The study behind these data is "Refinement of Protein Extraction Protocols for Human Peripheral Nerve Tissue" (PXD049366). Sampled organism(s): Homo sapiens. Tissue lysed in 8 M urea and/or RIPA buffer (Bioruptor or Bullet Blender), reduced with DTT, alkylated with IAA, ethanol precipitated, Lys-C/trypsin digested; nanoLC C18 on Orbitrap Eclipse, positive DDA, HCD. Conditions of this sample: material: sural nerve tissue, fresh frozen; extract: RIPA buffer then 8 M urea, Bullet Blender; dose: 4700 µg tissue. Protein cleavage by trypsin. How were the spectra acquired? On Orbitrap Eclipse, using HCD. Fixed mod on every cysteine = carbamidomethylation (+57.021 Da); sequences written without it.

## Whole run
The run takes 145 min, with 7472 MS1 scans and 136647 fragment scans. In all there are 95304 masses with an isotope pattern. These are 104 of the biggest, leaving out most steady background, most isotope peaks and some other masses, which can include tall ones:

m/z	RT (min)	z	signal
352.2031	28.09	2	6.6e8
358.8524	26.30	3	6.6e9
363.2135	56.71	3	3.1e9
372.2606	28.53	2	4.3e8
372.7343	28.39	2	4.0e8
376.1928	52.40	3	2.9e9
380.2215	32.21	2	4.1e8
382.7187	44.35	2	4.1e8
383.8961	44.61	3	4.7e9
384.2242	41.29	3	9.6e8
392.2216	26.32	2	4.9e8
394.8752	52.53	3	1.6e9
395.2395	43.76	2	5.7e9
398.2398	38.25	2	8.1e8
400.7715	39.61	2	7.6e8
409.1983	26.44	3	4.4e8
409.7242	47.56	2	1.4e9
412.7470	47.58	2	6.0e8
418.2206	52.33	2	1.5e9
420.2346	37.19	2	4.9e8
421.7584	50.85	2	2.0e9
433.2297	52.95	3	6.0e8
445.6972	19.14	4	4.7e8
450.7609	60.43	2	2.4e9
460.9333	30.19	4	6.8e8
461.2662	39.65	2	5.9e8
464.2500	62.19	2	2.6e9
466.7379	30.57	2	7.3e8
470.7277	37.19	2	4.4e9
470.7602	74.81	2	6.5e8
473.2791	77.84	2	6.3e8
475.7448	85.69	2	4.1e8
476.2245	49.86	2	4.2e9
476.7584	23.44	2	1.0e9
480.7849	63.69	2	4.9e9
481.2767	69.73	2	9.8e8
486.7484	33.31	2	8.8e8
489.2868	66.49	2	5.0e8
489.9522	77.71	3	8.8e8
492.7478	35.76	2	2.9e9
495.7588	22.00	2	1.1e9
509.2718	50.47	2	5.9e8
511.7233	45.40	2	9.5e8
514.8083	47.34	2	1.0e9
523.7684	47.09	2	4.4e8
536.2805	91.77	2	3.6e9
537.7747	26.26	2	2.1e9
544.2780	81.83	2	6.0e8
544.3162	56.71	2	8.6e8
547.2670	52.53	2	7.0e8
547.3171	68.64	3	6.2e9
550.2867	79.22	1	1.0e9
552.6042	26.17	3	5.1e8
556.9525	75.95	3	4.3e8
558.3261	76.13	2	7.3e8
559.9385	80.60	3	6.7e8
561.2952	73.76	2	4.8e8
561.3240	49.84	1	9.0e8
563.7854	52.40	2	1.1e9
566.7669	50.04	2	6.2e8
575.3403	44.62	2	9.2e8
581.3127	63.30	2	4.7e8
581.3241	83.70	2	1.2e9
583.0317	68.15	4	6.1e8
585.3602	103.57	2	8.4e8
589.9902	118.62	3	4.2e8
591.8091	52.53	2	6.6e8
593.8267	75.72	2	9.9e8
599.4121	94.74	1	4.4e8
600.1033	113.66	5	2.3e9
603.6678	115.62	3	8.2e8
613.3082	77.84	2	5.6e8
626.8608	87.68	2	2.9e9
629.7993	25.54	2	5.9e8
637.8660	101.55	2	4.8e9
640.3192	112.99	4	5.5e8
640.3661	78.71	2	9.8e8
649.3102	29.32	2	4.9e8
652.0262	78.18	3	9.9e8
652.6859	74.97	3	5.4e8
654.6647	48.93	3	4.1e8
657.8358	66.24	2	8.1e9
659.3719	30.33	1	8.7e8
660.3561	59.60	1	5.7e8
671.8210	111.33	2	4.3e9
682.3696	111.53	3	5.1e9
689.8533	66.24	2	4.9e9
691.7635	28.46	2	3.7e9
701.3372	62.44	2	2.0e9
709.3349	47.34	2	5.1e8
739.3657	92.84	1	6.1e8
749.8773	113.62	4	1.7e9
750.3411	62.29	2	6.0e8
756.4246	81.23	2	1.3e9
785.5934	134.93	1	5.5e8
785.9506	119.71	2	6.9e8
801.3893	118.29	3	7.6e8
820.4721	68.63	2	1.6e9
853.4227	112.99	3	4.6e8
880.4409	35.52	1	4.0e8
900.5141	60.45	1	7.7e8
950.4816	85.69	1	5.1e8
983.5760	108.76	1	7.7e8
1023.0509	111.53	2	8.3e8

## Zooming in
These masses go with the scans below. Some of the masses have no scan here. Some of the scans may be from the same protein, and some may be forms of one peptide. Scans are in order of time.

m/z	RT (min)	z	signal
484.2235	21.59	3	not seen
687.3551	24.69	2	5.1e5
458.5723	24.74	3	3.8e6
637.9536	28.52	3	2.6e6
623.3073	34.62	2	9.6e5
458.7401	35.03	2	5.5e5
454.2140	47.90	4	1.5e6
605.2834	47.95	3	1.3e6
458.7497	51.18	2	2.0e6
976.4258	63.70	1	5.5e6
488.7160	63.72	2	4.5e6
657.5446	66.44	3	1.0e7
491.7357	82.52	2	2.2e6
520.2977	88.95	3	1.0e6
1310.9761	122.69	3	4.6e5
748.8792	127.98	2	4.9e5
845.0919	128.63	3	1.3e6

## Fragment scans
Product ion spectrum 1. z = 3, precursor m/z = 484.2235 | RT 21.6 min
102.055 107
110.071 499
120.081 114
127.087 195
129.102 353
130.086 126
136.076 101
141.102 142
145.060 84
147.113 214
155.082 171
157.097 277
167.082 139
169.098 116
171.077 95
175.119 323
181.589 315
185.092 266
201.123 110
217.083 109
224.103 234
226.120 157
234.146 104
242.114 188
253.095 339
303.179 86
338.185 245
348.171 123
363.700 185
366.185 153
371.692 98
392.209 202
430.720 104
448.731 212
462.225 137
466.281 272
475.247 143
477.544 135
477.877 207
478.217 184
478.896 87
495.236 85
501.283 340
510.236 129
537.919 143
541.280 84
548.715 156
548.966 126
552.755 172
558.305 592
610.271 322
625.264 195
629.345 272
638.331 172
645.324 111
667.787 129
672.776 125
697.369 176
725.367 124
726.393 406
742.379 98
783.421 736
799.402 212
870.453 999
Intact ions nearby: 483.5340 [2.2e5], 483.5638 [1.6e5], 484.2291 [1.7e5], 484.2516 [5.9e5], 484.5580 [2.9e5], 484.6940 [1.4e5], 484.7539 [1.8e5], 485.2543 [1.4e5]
Possible sequences:
1. HDISGDTSGDYRK [0.99]
Protein: Annexin A11 (ANXA11, P50995)
What each peak is:
110.071 Imm-H
129.102 y1-H2O+
130.086 y1-NH3+
136.076 Imm-Y
147.113 y1+
253.095 b2+
338.185 a3+
348.171 b3-H2O+
366.185 b3+
462.225 y8-H2O++
466.281 y3+
478.217 p-H2O+++
510.236 b5+
625.264 b6+
638.331 y5+
725.367 y6+

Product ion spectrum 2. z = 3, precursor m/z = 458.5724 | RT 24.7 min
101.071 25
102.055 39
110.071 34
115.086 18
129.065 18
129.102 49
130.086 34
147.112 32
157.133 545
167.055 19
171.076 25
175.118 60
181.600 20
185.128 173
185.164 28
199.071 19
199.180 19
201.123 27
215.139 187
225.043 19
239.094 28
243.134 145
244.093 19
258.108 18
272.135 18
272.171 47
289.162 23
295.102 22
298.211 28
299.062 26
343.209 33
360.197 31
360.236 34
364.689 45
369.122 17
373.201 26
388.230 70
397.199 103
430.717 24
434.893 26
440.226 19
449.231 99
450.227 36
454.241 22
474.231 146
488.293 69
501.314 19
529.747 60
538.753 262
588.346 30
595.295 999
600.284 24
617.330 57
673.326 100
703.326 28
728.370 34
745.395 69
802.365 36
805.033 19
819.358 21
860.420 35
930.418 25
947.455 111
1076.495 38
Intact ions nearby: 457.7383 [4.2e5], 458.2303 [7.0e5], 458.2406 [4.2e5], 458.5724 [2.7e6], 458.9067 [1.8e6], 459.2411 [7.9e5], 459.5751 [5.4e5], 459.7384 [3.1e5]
Possible sequences:
1. AIIESDQEQGRK [0.99]
Protein: Secernin-1 (SCRN1, Q12765)
What each peak is:
101.071 Imm-Q
102.055 Imm-E
129.102 y1-H2O+
130.086 y1-NH3+
147.112 y1+
157.133 a2+
185.128 b2+
215.139 int(IE-CO)
243.134 int(IE)
244.093 int(DQ)
258.108 int(QE)
298.211 b3+
343.209 y3-NH3+
360.236 y3+
364.689 y6-NH3++
373.201 y6++
397.199 y10+++
430.717 y7++
434.893 y11+++
474.231 y8++
488.293 y4+
529.747 y9-H2O++
538.753 y9++
595.295 y10++
617.330 y5+
728.370 y6-NH3+
745.395 y6+
860.420 y7+
930.418 y8-NH3+
947.455 y8+
1076.495 y9+

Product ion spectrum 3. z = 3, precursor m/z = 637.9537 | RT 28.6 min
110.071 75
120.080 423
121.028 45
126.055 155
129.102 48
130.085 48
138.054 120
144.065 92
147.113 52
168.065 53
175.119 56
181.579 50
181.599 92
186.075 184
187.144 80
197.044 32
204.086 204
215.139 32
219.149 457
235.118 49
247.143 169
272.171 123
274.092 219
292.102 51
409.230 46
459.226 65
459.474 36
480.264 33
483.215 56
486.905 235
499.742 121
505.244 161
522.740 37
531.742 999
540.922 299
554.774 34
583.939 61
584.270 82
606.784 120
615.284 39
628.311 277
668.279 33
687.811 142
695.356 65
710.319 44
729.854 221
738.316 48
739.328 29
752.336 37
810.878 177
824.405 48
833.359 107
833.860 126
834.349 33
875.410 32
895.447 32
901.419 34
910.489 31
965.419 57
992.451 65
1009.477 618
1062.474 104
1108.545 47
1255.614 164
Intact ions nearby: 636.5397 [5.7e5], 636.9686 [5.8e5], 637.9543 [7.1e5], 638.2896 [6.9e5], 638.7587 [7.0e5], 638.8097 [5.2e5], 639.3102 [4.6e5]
Possible sequences:
1. FVGGAENT(+656.23)AHPR [0.90]
Protein: Insulin-like growth factor-binding protein 5 (IGFBP5, P24593)
What each peak is:
110.071 Imm-H
120.080 Imm-F
138.054 HexNAc fragment oxonium
144.065 HexNAc fragment oxonium
168.065 HexNAc-2H2O oxonium
175.119 y1+
186.075 HexNAc-H2O oxonium
204.086 HexNAc oxonium
219.149 a2+
235.118 int(HP)
247.143 b2+
272.171 y2+
274.092 NeuAc-H2O oxonium
292.102 NeuAc oxonium
409.230 y3+
480.264 y4+
486.905 Y1+++
505.244 y10++
554.774 y11++
628.311 Y0++
695.356 y6+
729.854 Y1++
824.405 y7+
992.451 y10-NH3+
1009.477 y10+
1108.545 y11+
1255.614 Y0+

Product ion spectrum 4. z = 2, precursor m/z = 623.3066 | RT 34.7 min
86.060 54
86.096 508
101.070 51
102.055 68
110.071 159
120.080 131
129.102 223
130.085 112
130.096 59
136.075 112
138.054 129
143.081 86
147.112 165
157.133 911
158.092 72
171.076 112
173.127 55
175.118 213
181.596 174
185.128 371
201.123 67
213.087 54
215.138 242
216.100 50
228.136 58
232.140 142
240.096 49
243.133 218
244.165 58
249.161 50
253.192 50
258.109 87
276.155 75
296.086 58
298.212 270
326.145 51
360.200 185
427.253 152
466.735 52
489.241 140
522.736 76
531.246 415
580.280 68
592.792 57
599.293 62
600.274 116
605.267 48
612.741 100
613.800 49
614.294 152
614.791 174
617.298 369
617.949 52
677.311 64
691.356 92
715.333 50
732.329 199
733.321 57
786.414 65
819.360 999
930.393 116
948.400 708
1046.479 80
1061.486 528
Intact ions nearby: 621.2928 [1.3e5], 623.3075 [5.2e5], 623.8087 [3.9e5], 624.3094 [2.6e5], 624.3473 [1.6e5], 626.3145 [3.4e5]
Compared with scan 2, the neutral mass is about 128.10 Da lighter. Recurring here: that scan's b2+ and b3+. Moved by the same mass: that scan's y3+ to 232.140 (y2+ here), y4+ to 360.200 (y3+ here), y5+ to 489.241 (y4+ here), y6+ to 617.298 (y5+ here), y7+ to 732.329 (y6+ here).
Possible sequences:
1. AIIESDQEQGR [0.99]
Protein: Secernin-1 (SCRN1, Q12765)
What each peak is:
86.096 Imm-L/I
101.070 Imm-Q
102.055 Imm-E
157.133 a2+
158.092 y1-NH3+
175.118 y1+
185.128 b2+
215.138 int(IE-CO)
232.140 y2+
240.096 int(QE-H2O)
243.133 int(IE)
258.109 int(QE)
298.212 b3+
360.200 y3+
427.253 b4+
489.241 y4+
522.736 y9-NH3++
531.246 y9++
599.293 y5-H2O+
600.274 y5-NH3+
614.294 p-H2O++
614.791 p-NH3++
617.298 y5+
732.329 y6+
819.360 y7+
930.393 y8-H2O+
948.400 y8+
1061.486 y9+

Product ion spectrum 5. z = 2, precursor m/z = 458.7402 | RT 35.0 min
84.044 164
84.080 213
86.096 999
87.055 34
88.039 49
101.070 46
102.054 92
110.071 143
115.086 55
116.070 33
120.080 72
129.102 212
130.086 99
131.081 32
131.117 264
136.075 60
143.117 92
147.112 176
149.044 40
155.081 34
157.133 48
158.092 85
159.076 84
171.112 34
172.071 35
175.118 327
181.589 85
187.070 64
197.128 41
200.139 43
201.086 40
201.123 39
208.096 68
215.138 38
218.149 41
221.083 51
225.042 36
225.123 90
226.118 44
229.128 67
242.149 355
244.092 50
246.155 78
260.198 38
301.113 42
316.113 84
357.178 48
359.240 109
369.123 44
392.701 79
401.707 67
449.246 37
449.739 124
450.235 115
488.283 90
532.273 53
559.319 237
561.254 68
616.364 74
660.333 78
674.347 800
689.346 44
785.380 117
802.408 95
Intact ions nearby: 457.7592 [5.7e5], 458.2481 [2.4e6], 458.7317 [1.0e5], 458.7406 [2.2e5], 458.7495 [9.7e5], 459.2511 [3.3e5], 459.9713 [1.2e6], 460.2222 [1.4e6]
Possible sequences: not identified

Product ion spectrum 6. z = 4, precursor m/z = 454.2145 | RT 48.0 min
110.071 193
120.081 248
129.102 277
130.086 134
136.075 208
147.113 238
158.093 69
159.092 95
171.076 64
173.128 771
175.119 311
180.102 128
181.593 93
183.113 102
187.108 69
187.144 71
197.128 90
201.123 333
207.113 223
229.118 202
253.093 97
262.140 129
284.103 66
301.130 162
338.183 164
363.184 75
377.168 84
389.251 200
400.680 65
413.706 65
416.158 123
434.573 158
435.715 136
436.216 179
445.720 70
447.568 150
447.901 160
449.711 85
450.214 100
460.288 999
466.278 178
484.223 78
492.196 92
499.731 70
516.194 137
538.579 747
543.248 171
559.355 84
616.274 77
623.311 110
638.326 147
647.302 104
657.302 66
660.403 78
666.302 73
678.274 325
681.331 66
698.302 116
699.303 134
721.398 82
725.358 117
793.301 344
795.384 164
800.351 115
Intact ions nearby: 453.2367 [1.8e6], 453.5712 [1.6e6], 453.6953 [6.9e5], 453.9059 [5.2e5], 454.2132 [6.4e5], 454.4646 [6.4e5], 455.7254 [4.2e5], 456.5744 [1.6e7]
Relative to scan 1, the neutral mass is about 363.18 Da heavier. Shared peaks include that scan's y1+, y3+, y5+ and y6+. Shifted by that mass: that scan's b2+ to 616.274 (b5+ here).
Possible sequences:
1. SLYHDISGDTSGDYRK [0.99]
Protein: Annexin A11 (ANXA11, P50995)
What each peak is:
110.071 Imm-H
129.102 y1-H2O+
130.086 y1-NH3+
136.075 Imm-Y
147.113 y1+
173.128 a2+
183.113 b2-H2O+
201.123 b2+
363.184 y6++
413.706 y7++
416.158 int(YHD)
449.711 p-H2O++++
466.278 y3+
484.223 y13+++
499.731 y9++
538.579 y14+++
543.248 y10++
616.274 b5+
638.326 y5+
657.302 y12++
725.358 y6+
Probable co-eluting peptide: IDWDDDK (2+), giving b2+ 229.118, y2+ 262.140, y3+ 377.168, y4+ 492.196, y5+ 678.274, y6+ 793.301

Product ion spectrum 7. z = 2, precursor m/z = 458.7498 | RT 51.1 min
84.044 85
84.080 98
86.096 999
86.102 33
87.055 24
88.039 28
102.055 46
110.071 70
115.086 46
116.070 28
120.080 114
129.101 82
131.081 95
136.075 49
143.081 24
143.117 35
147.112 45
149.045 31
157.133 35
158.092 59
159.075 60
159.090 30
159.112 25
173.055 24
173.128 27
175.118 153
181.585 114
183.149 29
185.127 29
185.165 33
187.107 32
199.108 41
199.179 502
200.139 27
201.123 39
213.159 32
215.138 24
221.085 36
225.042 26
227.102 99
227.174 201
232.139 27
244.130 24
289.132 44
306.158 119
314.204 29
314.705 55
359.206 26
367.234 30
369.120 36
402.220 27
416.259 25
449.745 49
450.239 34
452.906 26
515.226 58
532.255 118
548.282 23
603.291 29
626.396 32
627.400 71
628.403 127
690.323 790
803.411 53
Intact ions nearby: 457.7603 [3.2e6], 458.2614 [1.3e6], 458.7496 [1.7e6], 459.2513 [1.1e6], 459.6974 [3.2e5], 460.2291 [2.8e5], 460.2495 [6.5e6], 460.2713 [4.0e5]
Possible sequences:
1. IISAPEMR [0.99]
Protein: Insulin-like growth factor-binding protein 5 (IGFBP5, P24593)
What each peak is:
84.044 Imm-E-H2O
86.096 Imm-L/I
102.055 Imm-E
131.081 int(SA-CO)
158.092 y1-NH3+
159.075 int(SA)
173.128 int(IS-CO)
175.118 y1+
199.108 int(PE-CO)
199.179 a2+
201.123 int(IS)
227.102 int(PE)
227.174 b2+
289.132 y2-NH3+
306.158 y2+
314.204 b3+
367.234 b4-H2O+
449.745 p-H2O++
450.239 p-NH3++
515.226 y4-NH3+
532.255 y4+
603.291 y5+
690.323 y6+
803.411 y7+

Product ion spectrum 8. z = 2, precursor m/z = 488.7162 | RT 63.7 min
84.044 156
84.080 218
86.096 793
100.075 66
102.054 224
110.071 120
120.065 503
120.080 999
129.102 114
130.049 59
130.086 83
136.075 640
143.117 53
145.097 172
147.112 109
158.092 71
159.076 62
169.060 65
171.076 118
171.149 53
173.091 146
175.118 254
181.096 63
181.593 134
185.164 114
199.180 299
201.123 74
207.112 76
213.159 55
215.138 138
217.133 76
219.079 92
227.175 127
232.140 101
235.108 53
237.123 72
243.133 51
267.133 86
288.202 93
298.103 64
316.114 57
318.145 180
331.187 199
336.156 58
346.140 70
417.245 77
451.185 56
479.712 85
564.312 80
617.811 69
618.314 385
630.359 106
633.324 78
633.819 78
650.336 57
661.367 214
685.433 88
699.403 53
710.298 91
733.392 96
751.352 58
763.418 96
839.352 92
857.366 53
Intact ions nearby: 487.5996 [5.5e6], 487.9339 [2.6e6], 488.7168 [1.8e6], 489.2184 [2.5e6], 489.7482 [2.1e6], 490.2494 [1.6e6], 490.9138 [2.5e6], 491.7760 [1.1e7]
Possible sequences:
1. ATYATSDFT [0.95]
Protein: Protease 1 (P15636, Achromobacter lyticus), a common contaminant
What each peak is:
102.054 y1-H2O+
120.065 y1+
120.080 Imm-F
136.075 Imm-Y
145.097 a2+
173.091 b2+
267.133 y2+
318.145 b3-H2O+
336.156 b3+
451.185 y4-H2O+
479.712 p-H2O++
710.298 b7+
839.352 b8-H2O+
857.366 b8+

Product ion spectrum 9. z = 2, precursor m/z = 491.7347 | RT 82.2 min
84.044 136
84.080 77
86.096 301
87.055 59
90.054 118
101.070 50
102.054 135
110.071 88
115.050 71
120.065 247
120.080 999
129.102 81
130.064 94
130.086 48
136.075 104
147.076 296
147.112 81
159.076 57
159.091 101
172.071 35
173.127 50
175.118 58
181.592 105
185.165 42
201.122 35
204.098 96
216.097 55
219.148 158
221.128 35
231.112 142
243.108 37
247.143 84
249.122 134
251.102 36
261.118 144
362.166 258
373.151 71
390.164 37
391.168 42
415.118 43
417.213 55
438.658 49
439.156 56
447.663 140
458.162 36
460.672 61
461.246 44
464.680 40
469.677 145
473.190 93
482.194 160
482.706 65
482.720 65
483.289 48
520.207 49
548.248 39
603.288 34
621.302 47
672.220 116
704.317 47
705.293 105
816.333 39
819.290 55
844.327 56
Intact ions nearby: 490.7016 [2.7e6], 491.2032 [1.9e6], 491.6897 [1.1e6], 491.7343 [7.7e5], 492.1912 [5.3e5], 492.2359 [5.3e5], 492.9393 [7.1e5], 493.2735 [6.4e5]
Possible sequences:
1. VFTSWTGGGA [0.99]
Protein: Protease 1 (P15636, Achromobacter lyticus), a common contaminant
What each peak is:
90.054 y1+
120.080 Imm-F
147.076 y2+
159.091 Imm-W
172.071 int(GGG)
204.098 y3+
216.097 int(TGG)
219.148 a2+
243.108 y4-H2O+
247.143 b2+
261.118 y4+
362.166 y5+
417.213 b4-H2O+
548.248 y6+
603.288 b5-H2O+
621.302 b5+

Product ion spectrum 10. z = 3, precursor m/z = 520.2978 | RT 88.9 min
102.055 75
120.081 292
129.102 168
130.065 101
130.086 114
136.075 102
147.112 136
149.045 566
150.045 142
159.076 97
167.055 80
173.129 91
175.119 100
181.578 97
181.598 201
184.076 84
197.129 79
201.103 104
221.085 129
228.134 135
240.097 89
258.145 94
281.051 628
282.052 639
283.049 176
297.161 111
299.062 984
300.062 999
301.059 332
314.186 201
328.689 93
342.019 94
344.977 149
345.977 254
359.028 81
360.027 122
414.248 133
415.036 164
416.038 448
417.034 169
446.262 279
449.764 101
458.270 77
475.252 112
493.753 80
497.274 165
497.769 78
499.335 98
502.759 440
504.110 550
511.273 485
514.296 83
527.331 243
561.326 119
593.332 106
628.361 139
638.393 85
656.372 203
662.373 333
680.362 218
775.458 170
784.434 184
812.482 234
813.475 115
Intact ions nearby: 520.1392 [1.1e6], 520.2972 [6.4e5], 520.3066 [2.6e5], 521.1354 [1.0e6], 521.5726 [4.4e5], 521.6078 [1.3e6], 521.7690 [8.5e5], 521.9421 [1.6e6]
Possible sequences:
1. RGLSIEQLTTLAEK [0.90]
Protein: Signal transducer and activator of transcription 3 (STAT3, P40763)
What each peak is:
102.055 Imm-E
129.102 y1-H2O+
130.086 y1-NH3+
147.112 y1+
258.145 y2-H2O+
328.689 b6++
414.248 b4+
499.335 a5+
514.296 p-H2O+++
527.331 b5+
561.326 y5+
656.372 b6+
662.373 y6+
775.458 y7+
784.434 b7+

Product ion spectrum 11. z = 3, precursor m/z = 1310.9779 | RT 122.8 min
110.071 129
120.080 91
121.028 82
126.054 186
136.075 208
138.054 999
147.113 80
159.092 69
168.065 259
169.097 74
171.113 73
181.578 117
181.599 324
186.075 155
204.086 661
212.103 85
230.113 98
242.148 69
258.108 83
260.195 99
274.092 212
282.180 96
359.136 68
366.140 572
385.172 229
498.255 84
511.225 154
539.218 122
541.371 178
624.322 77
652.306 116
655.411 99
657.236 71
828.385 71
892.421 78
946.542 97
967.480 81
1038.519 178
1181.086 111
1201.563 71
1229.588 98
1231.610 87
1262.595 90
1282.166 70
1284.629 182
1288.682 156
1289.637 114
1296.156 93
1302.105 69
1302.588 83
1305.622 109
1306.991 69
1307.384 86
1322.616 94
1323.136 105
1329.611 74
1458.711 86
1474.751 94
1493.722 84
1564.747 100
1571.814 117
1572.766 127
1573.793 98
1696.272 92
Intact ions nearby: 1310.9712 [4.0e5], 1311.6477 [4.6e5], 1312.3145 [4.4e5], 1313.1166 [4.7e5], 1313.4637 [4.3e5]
Possible sequences:
1. GGASEHITTLAYQELPTADLMQEWGDAVQYNPAIIK [0.90]
Protein: Complement component C8 beta chain (C8B, P07358)
What each peak is:
110.071 Imm-H
136.075 Imm-Y
147.113 y1+
159.092 Imm-W
260.195 y2+
282.180 int(PAI)
359.136 int(WGD)
385.172 int(PTAD)
498.255 int(PTADL)
511.225 a6+
539.218 b6+
541.371 y5+
652.306 b7+
655.411 y6+
946.542 y8+
967.480 b10+
1038.519 b11+
1201.563 b12+
1288.682 y12+
1458.711 b14+
1474.751 y13+

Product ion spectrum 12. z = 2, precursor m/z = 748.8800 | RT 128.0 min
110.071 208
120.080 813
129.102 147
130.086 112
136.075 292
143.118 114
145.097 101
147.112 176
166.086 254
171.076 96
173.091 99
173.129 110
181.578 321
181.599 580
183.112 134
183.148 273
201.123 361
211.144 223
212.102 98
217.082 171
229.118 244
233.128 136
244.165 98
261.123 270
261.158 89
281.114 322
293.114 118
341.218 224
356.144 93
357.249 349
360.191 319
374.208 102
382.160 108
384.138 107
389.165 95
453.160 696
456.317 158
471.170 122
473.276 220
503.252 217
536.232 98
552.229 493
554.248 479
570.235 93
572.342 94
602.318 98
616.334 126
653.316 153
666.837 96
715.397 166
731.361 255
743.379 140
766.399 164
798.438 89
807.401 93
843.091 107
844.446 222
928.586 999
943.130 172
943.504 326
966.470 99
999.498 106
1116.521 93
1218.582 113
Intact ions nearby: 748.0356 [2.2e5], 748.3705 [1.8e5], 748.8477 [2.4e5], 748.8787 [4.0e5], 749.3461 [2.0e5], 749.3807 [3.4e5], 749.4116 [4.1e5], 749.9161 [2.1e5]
Possible sequences:
1. VEPLYELVTATDF [0.99]
Protein: Complement component C8 beta chain (C8B, P07358)
What each peak is:
120.080 Imm-F
136.075 Imm-Y
166.086 y1+
201.123 a2+
229.118 b2+
281.114 y2+
374.208 int(PLY)
382.160 y3+
389.165 int(TATD)
503.252 int(EPLY)
536.232 y5-H2O+
554.248 y5+
602.318 b5+
616.334 int(PLYEL)
653.316 y6+
731.361 b6+
766.399 y7+
844.446 b7+
943.504 b8+

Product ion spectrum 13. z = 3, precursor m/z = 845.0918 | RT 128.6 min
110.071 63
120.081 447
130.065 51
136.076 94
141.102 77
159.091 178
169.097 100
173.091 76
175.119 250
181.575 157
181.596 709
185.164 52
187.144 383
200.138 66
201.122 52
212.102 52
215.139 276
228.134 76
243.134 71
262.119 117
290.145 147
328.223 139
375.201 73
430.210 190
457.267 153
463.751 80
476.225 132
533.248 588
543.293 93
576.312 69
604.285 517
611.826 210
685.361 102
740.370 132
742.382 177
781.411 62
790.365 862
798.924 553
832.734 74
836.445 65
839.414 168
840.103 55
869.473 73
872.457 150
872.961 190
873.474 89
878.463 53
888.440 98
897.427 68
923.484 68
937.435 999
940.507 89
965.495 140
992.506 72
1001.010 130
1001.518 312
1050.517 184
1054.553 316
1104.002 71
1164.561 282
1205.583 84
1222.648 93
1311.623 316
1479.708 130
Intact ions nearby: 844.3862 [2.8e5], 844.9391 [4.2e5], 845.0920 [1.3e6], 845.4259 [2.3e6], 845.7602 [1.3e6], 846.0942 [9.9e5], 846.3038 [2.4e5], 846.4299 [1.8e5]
Possible sequences:
1. TLLELNNAANPAFNLFWAGWDR [0.99]
Protein: Protease 1 (P15636, Achromobacter lyticus), a common contaminant
What each peak is:
120.081 Imm-F
141.102 int(PA-CO)
159.091 Imm-W
169.097 int(PA)
175.119 y1+
187.144 a2+
200.138 int(LN-CO)
212.102 int(NP)
215.139 b2+
228.134 int(LN)
243.134 int(LE)
262.119 int(FN)
290.145 y2+
328.223 b3+
375.201 int(FNL)
430.210 int(NPAF)
457.267 b4+
476.225 y3+
533.248 y4+
543.293 int(PAFNL)
604.285 y5+
740.370 y12++
781.411 b7-NH3+
790.365 y6+
839.414 p-NH3+++
869.473 b8+
923.484 b9-NH3+
937.435 y7+
940.507 b9+
1050.517 y8+
1054.553 b10+
1164.561 y9+
1222.648 b12+
1311.623 y10+
1479.708 y12+

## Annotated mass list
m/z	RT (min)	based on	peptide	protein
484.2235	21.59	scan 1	HDISGDTSGDYRK	ANXA11
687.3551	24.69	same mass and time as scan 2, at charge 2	AIIESDQEQGRK	SCRN1
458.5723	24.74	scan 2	AIIESDQEQGRK	SCRN1
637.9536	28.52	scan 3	FVGGAENT(+656.23)AHPR	IGFBP5
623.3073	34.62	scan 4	AIIESDQEQGR	SCRN1
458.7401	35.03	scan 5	not assigned	-
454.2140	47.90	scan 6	SLYHDISGDTSGDYRK	ANXA11
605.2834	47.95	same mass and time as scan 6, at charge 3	SLYHDISGDTSGDYRK	ANXA11
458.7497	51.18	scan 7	IISAPEMR	IGFBP5
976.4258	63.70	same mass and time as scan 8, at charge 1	ATYATSDFT	Protease 1 (P15636) of Achromobacter lyticus, a contaminant
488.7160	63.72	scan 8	ATYATSDFT	Protease 1 (P15636) of Achromobacter lyticus, a contaminant
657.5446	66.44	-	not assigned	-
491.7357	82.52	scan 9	VFTSWTGGGA	Protease 1 (P15636) of Achromobacter lyticus, a contaminant
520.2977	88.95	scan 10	RGLSIEQLTTLAEK	STAT3
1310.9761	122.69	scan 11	GGASEHITTLAYQELPTADLMQEWGDAVQYNPAIIK	C8B
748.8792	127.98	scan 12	VEPLYELVTATDF	C8B
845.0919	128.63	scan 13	TLLELNNAANPAFNLFWAGWDR	Protease 1 (P15636) of Achromobacter lyticus, a contaminant

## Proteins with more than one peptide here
- Scans 1 and 6: 2 peptides of Annexin A11 (ANXA11, P50995). These scans cover residues 480-495 of its 505 residues.
- Scans 2 and 4: 2 peptides of Secernin-1 (SCRN1, Q12765). These scans cover residues 356-367 of its 414 residues.
- Scans 3 and 7: 2 peptides of Insulin-like growth factor-binding protein 5 (IGFBP5, P24593). These scans cover residues 165-184 of its 272 residues.
- Scans 8, 9 and 13: 3 peptides of Protease 1 (P15636, Achromobacter lyticus), a common contaminant. These scans cover residues 312-341 and 435-444 of its 653 residues.
- Scans 11 and 12: 2 peptides of Complement component C8 beta chain (C8B, P07358). These scans cover residues 429-464 and 467-479 of its 591 residues.